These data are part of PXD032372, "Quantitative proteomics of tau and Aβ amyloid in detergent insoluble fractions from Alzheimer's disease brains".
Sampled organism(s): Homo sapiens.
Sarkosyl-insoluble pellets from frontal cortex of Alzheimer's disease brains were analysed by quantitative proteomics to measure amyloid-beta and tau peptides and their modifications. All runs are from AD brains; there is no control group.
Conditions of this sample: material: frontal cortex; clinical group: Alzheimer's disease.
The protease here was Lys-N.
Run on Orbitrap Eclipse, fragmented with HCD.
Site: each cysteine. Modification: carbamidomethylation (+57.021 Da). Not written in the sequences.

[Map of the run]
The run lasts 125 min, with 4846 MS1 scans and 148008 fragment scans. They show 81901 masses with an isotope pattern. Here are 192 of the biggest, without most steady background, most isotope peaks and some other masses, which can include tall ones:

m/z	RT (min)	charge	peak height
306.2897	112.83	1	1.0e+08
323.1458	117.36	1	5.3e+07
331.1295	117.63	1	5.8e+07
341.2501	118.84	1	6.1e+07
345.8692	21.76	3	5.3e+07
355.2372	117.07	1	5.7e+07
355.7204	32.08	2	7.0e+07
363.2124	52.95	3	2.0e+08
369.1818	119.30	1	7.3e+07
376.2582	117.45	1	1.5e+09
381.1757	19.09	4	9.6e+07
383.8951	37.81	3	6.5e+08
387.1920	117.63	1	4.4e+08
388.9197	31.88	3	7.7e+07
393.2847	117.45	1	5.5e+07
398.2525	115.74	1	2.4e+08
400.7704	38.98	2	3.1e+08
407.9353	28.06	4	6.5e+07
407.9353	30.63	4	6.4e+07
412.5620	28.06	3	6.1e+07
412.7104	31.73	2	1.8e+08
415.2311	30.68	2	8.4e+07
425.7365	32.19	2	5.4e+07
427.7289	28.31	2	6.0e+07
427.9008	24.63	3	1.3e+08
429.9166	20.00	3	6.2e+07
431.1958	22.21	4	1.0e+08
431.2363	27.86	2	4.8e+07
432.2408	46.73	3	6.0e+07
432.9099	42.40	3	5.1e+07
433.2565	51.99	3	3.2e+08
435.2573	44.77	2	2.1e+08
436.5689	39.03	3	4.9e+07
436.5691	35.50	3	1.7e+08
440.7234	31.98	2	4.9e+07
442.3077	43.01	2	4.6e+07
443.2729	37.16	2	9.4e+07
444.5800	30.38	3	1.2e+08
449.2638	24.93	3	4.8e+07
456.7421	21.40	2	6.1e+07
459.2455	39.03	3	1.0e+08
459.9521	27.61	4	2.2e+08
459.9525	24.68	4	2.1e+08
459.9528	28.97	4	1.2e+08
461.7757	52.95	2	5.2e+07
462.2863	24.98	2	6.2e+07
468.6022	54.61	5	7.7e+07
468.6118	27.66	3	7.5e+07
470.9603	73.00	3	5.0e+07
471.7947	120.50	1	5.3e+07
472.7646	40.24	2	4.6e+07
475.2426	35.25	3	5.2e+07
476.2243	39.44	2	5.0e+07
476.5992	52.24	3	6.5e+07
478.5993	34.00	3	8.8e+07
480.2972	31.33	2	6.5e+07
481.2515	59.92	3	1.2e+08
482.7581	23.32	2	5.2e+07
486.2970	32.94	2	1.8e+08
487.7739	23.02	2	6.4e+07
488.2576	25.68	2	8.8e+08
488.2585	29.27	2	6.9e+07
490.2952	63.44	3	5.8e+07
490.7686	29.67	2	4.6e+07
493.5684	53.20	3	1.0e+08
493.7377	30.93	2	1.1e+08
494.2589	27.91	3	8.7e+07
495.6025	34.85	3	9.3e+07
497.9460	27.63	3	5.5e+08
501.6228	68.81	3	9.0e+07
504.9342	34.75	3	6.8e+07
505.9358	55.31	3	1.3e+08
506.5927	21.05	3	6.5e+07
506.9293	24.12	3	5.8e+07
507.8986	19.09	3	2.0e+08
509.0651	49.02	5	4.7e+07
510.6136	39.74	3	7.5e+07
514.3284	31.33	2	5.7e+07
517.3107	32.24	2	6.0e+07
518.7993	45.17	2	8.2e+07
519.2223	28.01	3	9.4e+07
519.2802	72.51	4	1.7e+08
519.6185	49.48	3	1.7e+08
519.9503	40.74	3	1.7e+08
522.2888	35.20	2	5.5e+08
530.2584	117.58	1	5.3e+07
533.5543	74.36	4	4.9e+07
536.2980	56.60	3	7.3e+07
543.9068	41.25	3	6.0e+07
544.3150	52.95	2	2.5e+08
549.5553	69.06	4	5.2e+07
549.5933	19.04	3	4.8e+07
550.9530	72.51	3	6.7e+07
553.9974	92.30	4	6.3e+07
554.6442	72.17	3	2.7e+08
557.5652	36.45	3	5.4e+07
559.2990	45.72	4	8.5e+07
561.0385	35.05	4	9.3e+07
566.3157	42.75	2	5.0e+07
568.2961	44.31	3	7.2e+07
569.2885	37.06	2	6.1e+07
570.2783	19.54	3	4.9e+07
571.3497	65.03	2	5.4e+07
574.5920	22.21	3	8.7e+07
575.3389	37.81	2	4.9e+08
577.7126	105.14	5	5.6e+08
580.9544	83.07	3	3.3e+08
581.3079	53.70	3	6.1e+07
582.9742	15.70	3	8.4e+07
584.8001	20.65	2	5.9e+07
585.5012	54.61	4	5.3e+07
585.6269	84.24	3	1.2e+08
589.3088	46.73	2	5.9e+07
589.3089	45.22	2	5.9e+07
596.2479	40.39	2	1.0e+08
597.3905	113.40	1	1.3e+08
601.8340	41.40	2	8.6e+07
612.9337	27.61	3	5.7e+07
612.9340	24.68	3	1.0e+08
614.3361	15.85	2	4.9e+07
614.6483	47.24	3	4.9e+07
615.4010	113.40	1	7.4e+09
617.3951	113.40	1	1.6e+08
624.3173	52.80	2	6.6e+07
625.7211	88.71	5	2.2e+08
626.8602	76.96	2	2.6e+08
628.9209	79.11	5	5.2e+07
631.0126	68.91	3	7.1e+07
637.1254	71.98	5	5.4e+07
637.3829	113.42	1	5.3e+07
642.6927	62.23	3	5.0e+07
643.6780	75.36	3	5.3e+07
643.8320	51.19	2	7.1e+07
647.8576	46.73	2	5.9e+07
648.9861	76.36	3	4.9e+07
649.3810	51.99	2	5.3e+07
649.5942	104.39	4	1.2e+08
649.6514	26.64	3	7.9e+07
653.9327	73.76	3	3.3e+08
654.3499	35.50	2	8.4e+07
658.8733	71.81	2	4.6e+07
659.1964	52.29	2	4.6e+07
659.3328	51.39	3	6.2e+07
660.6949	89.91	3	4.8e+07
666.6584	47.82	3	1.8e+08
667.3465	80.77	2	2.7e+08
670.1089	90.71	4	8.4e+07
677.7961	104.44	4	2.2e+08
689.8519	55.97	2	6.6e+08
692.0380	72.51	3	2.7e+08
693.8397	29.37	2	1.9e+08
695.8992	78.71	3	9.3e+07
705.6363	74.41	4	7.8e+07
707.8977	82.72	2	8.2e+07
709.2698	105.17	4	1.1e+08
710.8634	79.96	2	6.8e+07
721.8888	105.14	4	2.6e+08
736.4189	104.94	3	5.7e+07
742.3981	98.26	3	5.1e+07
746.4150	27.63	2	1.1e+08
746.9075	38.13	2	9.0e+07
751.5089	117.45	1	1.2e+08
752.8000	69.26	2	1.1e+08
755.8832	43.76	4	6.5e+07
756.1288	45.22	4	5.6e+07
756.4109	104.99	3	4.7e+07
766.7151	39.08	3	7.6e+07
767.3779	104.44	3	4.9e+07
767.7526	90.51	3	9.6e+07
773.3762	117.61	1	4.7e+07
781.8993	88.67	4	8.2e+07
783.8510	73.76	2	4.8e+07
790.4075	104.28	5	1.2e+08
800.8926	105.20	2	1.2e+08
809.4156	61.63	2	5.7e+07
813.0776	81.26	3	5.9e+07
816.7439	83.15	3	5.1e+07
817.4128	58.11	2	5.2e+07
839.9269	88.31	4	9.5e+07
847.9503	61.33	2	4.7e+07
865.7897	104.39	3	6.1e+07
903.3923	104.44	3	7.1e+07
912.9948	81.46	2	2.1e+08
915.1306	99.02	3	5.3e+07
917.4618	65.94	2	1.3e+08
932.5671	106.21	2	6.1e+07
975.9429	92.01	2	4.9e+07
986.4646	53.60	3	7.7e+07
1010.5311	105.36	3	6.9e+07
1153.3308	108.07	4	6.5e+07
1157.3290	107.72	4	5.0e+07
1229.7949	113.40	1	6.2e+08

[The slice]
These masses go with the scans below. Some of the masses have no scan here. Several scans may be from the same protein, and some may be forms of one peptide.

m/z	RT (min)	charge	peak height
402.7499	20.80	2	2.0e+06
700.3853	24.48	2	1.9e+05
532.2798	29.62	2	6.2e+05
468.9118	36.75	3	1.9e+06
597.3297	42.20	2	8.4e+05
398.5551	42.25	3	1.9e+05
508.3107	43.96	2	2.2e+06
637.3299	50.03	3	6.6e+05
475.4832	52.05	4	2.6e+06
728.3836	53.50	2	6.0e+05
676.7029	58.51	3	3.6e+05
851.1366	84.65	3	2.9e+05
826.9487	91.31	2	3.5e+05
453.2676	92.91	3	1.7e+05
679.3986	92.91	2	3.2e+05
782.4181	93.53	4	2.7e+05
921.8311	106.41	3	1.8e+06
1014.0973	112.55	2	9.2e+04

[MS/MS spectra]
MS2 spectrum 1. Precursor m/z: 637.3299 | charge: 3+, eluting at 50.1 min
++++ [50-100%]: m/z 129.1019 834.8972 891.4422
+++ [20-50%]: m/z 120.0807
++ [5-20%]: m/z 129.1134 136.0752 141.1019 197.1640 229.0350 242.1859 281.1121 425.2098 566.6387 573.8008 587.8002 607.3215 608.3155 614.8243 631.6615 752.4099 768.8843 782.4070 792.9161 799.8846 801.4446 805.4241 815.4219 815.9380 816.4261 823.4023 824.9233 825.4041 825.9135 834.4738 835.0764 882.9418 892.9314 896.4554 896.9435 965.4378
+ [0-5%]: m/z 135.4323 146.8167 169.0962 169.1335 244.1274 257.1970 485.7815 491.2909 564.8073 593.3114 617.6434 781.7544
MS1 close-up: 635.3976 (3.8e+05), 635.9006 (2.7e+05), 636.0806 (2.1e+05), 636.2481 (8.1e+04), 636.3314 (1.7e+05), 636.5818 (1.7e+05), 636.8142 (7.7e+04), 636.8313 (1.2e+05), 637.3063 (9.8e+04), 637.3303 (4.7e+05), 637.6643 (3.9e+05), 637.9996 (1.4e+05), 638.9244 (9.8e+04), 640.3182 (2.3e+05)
Best match: KIAARIYEENDRAVFD
Estimated confidence: 90%
Protein: Secretogranin-3 (SCG3, Q8WXD2)
Fragment annotation: y2 (281.1121), y5 (607.3215), y8 (965.4378), y14++ (834.8972), y15++ (891.4422), b2 (242.1859), y15-NH3++ (882.9418), prec-NH3+++ (631.6615), imm F (120.0807), imm R (129.1134), imm Y (136.0752)

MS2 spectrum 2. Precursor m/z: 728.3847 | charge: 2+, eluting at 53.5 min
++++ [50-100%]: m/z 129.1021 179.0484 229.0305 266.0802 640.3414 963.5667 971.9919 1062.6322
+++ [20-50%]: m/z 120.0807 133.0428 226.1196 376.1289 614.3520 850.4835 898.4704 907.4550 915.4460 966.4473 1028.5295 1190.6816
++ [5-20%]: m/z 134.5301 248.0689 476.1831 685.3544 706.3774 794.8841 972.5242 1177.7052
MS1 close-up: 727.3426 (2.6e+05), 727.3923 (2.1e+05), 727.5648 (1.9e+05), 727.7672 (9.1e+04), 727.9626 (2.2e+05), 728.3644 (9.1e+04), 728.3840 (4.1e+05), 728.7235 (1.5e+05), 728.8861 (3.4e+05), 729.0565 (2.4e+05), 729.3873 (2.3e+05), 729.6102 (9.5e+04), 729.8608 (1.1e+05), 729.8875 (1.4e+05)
Best match: KASAGPQPLLVQSC
Estimated confidence: 90%
Protein: Talin-1 (TLN1, Q9Y490)
Fragment annotation: y1 (179.0484), y2 (266.0802), b7 (640.3414), b9 (850.4835), b10 (963.5667), b11 (1062.6322), b12 (1190.6816), y2-H2O (248.0689), y3-H2O (376.1289), y4-NH3 (476.1831), internal PQ (226.1196), imm C(cam) (133.0428)

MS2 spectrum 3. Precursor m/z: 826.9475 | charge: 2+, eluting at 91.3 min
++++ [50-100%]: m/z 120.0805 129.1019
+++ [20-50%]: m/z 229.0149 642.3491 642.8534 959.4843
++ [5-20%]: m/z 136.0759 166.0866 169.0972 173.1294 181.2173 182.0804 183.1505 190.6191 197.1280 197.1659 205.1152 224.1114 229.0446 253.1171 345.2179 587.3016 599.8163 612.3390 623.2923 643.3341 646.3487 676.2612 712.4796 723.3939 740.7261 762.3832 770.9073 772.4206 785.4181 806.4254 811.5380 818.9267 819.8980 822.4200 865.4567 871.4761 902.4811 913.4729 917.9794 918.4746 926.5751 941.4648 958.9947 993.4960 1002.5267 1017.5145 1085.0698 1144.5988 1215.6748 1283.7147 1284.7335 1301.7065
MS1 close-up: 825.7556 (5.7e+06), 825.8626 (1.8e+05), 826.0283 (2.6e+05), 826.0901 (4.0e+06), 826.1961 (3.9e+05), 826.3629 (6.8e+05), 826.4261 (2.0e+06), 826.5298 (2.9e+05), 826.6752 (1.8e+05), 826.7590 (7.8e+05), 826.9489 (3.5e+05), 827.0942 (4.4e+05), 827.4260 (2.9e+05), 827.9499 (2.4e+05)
Best match: KPLFIIVDSSNSVAY
Estimated confidence: 90%
Protein: Protein SCAI (SCAI, Q8N9R8)
Fragment annotation: y1 (182.0804), y2 (253.1171), b6 (712.4796), b7 (811.5380), b8 (926.5751), b12 (1301.7065), b12-H2O (1283.7147), b12-H2O++ (642.3491), b12-NH3++ (642.8534), imm F (120.0805), imm Y (136.0759)

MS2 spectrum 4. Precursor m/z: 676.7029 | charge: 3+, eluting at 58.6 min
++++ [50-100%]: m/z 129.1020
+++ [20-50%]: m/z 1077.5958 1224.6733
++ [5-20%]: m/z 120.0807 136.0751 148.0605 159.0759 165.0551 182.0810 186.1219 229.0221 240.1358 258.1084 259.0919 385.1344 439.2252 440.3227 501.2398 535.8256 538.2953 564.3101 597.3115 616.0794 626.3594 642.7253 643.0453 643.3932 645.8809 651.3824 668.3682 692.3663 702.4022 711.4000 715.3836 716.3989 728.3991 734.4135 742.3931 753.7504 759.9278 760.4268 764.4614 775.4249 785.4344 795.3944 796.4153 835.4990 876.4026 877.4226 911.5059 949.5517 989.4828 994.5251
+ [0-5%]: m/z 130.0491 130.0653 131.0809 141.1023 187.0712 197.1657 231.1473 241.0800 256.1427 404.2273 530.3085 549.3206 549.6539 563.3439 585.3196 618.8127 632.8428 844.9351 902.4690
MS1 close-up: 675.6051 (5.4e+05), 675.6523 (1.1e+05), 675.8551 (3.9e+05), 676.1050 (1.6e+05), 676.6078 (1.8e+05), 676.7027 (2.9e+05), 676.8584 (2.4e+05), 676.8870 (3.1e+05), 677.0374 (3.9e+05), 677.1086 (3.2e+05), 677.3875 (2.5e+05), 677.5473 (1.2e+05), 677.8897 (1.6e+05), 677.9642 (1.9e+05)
Best match: KVLVEDTKVLVQNAAGSQE
Estimated confidence: 60%
Also possible: none of these [40%]
Protein: Talin-1 (TLN1, Q9Y490), if the peptide is right
Fragment annotation: y1 (148.0605), b4 (440.3227), b7 (785.4344), b10++ (563.3439), y1-H2O (130.0491), y2-H2O (258.1084), y2-NH3 (259.0919)
Likely interfering peptide: KFQNALLVRYT (2+), giving b3 (404.2273), y4 (538.2953), y5 (651.3824), y6 (764.4614), y7 (835.4990), y8 (949.5517), y10 (1224.6733)

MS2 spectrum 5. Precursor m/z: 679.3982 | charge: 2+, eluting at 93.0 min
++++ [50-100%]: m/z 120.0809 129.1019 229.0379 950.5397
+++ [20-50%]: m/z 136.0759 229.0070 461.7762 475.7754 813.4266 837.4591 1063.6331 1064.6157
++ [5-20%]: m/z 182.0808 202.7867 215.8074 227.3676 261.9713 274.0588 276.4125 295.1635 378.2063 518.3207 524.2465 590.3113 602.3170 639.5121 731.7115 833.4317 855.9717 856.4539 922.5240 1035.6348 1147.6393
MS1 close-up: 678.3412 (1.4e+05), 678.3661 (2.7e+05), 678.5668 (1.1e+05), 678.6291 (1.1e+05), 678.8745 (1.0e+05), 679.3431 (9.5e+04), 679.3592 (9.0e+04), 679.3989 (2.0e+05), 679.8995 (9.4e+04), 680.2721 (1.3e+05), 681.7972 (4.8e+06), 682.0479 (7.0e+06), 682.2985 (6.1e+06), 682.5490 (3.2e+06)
Best match: KRLFEYILLY
Estimated confidence: 99%
Protein: Mammalian ependymin-related protein 1 (EPDR1, Q9UM22)
Fragment annotation: y1 (182.0808), y2 (295.1635), y6 (813.4266), b6 (837.4591), b7 (950.5397), b7++ (475.7754), b8 (1063.6331), a8 (1035.6348), imm F (120.0809), imm Y (136.0759)

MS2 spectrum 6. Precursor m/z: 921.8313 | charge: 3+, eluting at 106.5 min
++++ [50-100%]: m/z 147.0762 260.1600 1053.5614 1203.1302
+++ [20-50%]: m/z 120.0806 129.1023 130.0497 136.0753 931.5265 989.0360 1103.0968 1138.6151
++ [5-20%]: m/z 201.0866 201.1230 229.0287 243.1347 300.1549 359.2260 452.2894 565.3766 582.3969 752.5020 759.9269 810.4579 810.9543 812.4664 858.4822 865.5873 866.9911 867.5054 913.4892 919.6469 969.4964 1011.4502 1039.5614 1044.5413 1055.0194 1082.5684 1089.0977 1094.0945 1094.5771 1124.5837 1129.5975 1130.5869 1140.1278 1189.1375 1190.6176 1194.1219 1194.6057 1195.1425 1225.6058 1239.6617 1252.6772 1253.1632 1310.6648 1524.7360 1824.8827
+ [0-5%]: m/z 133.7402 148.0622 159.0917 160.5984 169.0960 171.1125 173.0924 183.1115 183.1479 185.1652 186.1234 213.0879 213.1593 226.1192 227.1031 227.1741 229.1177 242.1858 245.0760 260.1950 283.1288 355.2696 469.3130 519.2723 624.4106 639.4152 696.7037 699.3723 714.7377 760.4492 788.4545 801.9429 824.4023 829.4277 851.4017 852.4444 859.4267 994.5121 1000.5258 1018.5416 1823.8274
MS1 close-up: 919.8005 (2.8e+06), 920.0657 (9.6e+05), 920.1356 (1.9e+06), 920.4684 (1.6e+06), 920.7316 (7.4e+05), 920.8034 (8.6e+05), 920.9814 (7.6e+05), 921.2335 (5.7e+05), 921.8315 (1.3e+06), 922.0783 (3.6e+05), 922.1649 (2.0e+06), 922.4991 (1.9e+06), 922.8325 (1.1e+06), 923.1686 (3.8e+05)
Best match: KLLNLGLITESQAHTLEDEVAEVLQ
Estimated confidence: 99%
Protein: Secretogranin-3 (SCG3, Q8WXD2)
Fragment annotation: y1 (147.0762), y2 (260.1600), y3 (359.2260), b2 (242.1858), b3 (355.2696), b4 (469.3130), b5 (582.3969), b6 (639.4152), b7 (752.5020), b8 (865.5873), b15++ (810.4579), b17++ (931.5265), b18++ (989.0360), b19++ (1053.5614), b20++ (1103.0968), b21++ (1138.6151), b22++ (1203.1302), y1-NH3 (130.0497), y2-NH3 (243.1347), b4-NH3 (452.2894), b15-NH3++ (801.9429), b16-NH3++ (858.4822), b19-H2O++ (1044.5413), b20-H2O++ (1094.0945), b20-NH3++ (1094.5771), b21-H2O++ (1129.5975), b22-H2O++ (1194.1219), internal LG (171.1125), internal AE-CO (173.0924), internal VL-CO (185.1652), internal AE (201.0866), internal EV-CO (201.1230), internal VL (213.1593), internal LL (227.1741), internal EV (229.1177), internal ED (245.0760), internal EVA (300.1549), b15++ isotope (810.9543)

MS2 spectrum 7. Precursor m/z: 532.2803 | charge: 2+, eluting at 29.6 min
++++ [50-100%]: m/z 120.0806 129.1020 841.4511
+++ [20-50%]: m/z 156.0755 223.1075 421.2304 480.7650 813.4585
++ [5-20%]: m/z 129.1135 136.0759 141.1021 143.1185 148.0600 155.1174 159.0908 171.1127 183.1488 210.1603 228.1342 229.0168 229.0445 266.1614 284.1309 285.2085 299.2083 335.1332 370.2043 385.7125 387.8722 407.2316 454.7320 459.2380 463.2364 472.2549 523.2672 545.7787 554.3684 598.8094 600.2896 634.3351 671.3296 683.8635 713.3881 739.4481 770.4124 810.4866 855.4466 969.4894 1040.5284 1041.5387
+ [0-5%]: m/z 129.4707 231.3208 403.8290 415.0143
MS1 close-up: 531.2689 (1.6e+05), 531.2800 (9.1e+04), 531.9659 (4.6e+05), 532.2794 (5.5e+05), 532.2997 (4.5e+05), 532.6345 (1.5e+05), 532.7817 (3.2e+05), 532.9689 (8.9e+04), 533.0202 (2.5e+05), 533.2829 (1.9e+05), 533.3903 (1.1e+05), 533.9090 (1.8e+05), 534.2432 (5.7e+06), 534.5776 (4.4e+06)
Best match: KRELGEGAFG
Estimated confidence: 80%
Also possible: none of these [20%]
Protein: BDNF/NT-3 growth factors receptor (NTRK2, Q16620) (or a close relative), if the peptide is right
Fragment annotation: y2 (223.1075), b2 (285.2085), b6 (713.3881), b7 (770.4124), b7++ (385.7125), b8 (841.4511), b8++ (421.2304), a8 (813.4585), prec-H2O++ (523.2672), imm F (120.0806), imm R (129.1135)

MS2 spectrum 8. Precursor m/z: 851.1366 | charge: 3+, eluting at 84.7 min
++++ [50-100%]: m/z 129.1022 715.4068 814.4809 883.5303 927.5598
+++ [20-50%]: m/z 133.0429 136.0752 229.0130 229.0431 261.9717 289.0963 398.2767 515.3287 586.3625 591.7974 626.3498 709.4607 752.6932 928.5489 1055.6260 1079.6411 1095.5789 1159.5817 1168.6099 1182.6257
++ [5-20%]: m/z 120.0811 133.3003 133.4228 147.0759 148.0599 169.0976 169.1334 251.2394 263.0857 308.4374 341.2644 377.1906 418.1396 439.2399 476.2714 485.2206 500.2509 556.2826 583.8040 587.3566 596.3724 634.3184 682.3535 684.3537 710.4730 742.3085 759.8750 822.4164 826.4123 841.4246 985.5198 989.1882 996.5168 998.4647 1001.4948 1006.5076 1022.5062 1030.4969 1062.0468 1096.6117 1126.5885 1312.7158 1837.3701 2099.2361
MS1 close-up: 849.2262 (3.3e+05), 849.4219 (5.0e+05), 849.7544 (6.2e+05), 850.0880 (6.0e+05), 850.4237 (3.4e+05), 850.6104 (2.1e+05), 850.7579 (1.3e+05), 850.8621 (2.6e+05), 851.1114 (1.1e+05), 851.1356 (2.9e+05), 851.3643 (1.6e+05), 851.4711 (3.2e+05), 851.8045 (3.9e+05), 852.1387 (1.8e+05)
Best match: KVVAPTISSPVCQEQLVEAGRLVA
Estimated confidence: 99%
Protein: Talin-1 (TLN1, Q9Y490)
Fragment annotation: y5 (515.3287), y6 (586.3625), y7 (715.4068), y8 (814.4809), y9 (927.5598), y10 (1055.6260), y12 (1312.7158), b4 (398.2767), b6 (596.3724), b7 (709.4607), b9 (883.5303), b11 (1079.6411), y15-NH3++ (826.4123), internal CQE (418.1396), imm C(cam) (133.0429)

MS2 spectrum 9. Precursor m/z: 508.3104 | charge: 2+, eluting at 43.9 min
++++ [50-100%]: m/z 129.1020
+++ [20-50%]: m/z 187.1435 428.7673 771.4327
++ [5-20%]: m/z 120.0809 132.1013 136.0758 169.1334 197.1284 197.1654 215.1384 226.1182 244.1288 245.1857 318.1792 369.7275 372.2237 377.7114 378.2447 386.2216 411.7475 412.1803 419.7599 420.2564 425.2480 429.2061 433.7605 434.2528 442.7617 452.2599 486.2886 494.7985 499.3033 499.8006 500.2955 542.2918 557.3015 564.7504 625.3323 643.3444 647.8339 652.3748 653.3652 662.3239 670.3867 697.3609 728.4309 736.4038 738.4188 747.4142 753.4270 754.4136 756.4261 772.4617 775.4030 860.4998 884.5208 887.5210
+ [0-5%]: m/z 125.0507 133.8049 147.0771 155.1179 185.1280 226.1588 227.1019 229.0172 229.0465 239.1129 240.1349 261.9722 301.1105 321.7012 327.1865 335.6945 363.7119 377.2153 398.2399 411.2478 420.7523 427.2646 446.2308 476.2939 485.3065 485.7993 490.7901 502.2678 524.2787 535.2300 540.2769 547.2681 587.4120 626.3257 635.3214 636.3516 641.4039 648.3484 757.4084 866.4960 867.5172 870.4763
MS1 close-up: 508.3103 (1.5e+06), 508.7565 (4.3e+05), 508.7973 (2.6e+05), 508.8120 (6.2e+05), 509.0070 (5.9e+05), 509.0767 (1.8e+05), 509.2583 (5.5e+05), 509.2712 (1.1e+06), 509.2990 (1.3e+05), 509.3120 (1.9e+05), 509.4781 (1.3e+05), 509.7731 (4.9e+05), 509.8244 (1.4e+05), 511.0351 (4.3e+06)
Best match: KDGQKLTLL
Estimated confidence: 99%
Protein: Mitochondrial glutamate carrier 1 (SLC25A22, Q9H936)
Fragment annotation: y1 (132.1013), y2 (245.1857), y5 (587.4120), y8 (887.5210), b2 (244.1288), b4 (429.2061), b5 (557.3015), b6 (670.3867), b6++ (335.6945), b7 (771.4327), b7++ (386.2216), b8 (884.5208), b8++ (442.7617), b2-H2O (226.1182), b2-NH3 (227.1019), b4-NH3 (412.1803), b5-NH3 (540.2769), b6-H2O (652.3748), b6-NH3 (653.3652), b6-NH3++ (327.1865), b7-H2O (753.4270), b7-NH3 (754.4136), b7-H2O++ (377.2153), b7-NH3++ (377.7114), b8-H2O (866.4960), b8-H2O++ (433.7605), b8-NH3++ (434.2528), prec-H2O++ (499.3033), prec-NH3++ (499.8006), internal GQKL (427.2646)

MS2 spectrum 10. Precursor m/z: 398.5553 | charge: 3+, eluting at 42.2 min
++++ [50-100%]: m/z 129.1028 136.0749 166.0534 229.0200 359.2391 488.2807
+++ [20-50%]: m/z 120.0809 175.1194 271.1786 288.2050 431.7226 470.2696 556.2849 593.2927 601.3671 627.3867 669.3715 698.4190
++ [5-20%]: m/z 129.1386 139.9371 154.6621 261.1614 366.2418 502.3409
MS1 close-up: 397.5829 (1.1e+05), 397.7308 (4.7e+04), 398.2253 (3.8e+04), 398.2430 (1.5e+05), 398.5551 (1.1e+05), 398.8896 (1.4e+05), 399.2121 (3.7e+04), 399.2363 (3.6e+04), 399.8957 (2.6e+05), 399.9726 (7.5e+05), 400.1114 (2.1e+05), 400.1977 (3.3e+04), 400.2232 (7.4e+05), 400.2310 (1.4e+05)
Best match: KTEAYLEAIR
Estimated confidence: 99%
Protein: Secretogranin-3 (SCG3, Q8WXD2)
Fragment annotation: y1 (175.1194), y2 (288.2050), y3 (359.2391), y4 (488.2807), y5 (601.3671), b5 (593.2927), y2-NH3 (271.1786), y4-H2O (470.2696), imm Y (136.0749)

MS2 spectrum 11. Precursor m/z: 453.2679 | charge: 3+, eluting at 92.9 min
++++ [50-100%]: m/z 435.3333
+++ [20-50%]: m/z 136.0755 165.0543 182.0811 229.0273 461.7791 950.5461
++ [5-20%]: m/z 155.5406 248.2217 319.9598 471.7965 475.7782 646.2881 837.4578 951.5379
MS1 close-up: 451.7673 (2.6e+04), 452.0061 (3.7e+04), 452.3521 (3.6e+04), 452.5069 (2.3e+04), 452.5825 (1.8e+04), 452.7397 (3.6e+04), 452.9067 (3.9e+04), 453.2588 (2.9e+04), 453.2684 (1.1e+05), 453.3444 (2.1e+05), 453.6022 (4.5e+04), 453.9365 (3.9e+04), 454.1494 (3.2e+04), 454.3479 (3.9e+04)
The same neutral mass as scan 5, in a different charge state and at about the same time. Shared peaks include scan 5's b6, b7, b7++ and y1.
Best match: KRLFEYILLY
Estimated confidence: 80%
Also possible: LVYKWFLLIY [10%]
The evidence is split between these peptides.
Protein: Mammalian ependymin-related protein 1 (EPDR1, Q9UM22), if the peptide is right
Fragment annotation under the best match: y1 (182.0811), b6 (837.4578), b7 (950.5461), b7++ (475.7782), imm Y (136.0755)

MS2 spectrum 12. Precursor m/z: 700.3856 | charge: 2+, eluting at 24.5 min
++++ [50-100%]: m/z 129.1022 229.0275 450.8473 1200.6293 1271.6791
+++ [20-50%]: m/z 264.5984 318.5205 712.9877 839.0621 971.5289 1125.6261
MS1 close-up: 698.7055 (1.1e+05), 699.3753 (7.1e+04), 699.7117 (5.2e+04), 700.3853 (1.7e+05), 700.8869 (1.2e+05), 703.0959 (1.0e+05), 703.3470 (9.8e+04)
Best match: KAASAAQRELVAQG
Estimated confidence: 90%
Protein: Talin-1 (TLN1, Q9Y490)
Fragment annotation: y9 (971.5289), y12 (1200.6293), y13 (1271.6791), b11 (1125.6261)

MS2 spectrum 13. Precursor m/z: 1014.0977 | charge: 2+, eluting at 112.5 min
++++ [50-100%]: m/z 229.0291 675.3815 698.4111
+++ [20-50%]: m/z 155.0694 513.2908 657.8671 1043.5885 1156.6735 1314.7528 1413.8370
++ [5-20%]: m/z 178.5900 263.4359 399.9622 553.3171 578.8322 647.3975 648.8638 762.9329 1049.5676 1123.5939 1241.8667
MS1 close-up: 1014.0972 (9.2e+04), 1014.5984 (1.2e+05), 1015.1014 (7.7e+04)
Best match: (+42.01)-SRYLLPLSALGTVAGAAVLL
Estimated confidence: 90%
Protein: Retinol dehydrogenase 13 (RDH13, Q8NBN7)
Fragment annotation: b5 (675.3815), b9 (1043.5885), b10 (1156.6735), b10++ (578.8322), b12 (1314.7528), b12++ (657.8671), b13 (1413.8370), b12-H2O++ (648.8638), b13-H2O++ (698.4111), b15-NH3++ (762.9329)

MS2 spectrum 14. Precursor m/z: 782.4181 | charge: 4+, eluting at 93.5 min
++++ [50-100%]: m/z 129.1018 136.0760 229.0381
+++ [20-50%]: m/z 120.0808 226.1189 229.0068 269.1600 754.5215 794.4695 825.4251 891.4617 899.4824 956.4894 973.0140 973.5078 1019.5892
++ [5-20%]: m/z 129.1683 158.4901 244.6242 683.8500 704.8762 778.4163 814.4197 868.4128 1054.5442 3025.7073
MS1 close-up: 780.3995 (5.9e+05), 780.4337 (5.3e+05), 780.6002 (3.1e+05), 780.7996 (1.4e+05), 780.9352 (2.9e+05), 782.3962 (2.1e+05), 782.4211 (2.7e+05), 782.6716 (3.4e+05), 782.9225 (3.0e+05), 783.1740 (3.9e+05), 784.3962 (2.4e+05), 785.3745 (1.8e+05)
Best match: KIPVIENPQYFGITNSQLKPDTFVQHI
Estimated confidence: 90%
Protein: BDNF/NT-3 growth factors receptor (NTRK2, Q16620)
Fragment annotation: y2 (269.1600), y8 (956.4894), y14++ (814.4197), y16++ (899.4824), y17++ (973.0140), y18++ (1054.5442), y20+++ (778.4163), b7 (794.4695), b9 (1019.5892), internal PQ (226.1189), imm F (120.0808), imm Y (136.0760), y17++ isotope (973.5078)

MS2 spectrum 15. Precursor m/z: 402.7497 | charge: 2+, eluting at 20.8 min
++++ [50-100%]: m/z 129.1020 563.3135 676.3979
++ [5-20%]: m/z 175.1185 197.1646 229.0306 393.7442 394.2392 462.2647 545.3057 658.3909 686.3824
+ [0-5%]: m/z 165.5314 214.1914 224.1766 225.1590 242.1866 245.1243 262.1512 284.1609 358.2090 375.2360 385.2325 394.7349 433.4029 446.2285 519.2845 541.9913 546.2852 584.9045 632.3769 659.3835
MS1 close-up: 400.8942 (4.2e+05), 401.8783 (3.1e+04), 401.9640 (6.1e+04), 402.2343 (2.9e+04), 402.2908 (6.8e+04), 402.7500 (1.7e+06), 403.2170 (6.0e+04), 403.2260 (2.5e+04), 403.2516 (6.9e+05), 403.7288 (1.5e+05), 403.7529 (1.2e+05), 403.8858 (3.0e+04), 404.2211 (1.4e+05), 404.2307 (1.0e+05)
Best match: KLTSLSR
Estimated confidence: 99%
Protein: BDNF/NT-3 growth factors receptor (NTRK2, Q16620)
Fragment annotation: y1 (175.1185), y2 (262.1512), y3 (375.2360), y4 (462.2647), y5 (563.3135), y6 (676.3979), b2 (242.1866), y2-NH3 (245.1243), y3-NH3 (358.2090), y5-H2O (545.3057), y5-NH3 (546.2852), y6-H2O (658.3909), b2-H2O (224.1766), b2-NH3 (225.1590), a2 (214.1914), prec-H2O++ (393.7442), prec-NH3++ (394.2392)

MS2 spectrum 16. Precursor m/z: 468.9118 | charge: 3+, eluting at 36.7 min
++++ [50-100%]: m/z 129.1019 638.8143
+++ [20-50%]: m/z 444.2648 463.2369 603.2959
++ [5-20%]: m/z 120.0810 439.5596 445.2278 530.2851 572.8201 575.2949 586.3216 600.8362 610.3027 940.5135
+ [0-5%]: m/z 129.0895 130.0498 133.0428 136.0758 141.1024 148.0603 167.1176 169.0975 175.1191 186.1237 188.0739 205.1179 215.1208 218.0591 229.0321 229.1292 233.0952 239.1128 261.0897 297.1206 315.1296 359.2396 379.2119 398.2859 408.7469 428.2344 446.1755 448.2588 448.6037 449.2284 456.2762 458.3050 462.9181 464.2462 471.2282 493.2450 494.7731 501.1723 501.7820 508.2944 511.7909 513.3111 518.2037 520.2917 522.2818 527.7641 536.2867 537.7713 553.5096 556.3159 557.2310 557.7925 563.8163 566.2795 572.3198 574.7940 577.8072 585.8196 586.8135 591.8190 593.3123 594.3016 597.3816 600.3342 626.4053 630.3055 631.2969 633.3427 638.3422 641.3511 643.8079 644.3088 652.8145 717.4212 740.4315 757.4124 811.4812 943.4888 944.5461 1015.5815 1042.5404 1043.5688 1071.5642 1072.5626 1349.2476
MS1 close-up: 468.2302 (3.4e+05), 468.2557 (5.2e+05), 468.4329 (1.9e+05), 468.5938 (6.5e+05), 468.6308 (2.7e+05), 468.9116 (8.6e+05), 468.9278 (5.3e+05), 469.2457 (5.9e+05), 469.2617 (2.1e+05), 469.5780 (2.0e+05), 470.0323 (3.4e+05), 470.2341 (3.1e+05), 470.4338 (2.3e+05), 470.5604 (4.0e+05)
Best match: KGCGDLCRVLRA
Estimated confidence: 99%
Protein: Ribonuclease inhibitor (RNH1, P13489)
Fragment annotation: y3 (359.2396), y4 (458.3050), y7++ (444.2648), y8++ (501.7820), y9++ (530.2851), y10++ (610.3027), y11++ (638.8143), b2 (186.1237), b5 (518.2037), b6 (631.2969), y2-NH3 (229.1292), y5-NH3 (597.3816), y6-NH3 (757.4124), y6-NH3++ (379.2119), y9-NH3 (1042.5404), y11-NH3++ (630.3055), b2-NH3 (169.0975), b5-NH3 (501.1723), prec-NH3+++ (463.2369), imm C(cam) (133.0428)
Likely interfering peptide: KMEANIDRIKVS (3+), giving y2 (205.1179), y6 (717.4212), y8 (944.5461), y9 (1015.5815), b9 (1071.5642)

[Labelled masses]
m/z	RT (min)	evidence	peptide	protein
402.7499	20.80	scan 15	KLTSLSR	NTRK2
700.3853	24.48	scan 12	KAASAAQRELVAQG	TLN1
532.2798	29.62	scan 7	KRELGEGAFG (uncertain)	NTRK2 (or a close relative), if the peptide is right
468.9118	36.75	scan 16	KGCGDLCRVLRA	RNH1
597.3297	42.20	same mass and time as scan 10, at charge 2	KTEAYLEAIR	SCG3
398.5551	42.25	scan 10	KTEAYLEAIR	SCG3
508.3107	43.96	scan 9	KDGQKLTLL	SLC25A22
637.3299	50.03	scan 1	KIAARIYEENDRAVFD	SCG3
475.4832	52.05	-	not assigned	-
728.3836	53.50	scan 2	KASAGPQPLLVQSC	TLN1
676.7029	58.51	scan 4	KVLVEDTKVLVQNAAGSQE (uncertain)	TLN1, if the peptide is right
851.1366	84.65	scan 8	KVVAPTISSPVCQEQLVEAGRLVA	TLN1
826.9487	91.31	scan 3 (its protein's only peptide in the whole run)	KPLFIIVDSSNSVAY	SCAI (rests on one peptide)
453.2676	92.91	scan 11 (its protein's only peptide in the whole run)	KRLFEYILLY (uncertain)	EPDR1, if the peptide is right (rests on one peptide)
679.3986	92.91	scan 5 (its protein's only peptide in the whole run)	KRLFEYILLY	EPDR1 (rests on one peptide)
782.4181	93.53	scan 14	KIPVIENPQYFGITNSQLKPDTFVQHI	NTRK2
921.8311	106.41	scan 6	KLLNLGLITESQAHTLEDEVAEVLQ	SCG3
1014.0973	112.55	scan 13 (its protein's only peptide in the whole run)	(+42.01)-SRYLLPLSALGTVAGAAVLL	RDH13 (rests on one peptide)

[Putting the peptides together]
- Scans 1, 6 and 10: 3 peptides of Secretogranin-3 (SCG3, Q8WXD2). These scans cover residues 154-169, 174-198 and 404-413 of its 468 residues.
- Scans 2, 8 and 12: 3 peptides of Talin-1 (TLN1, Q9Y490). These scans cover residues 721-744, 943-956 and 2361-2374 of its 2541 residues. Scan 4 may belong here too.
- Scans 14 and 15: 2 peptides of BDNF/NT-3 growth factors receptor (NTRK2, Q16620). These scans cover residues 126-132 and 507-533 of its 822 residues. Scan 7 may belong here too.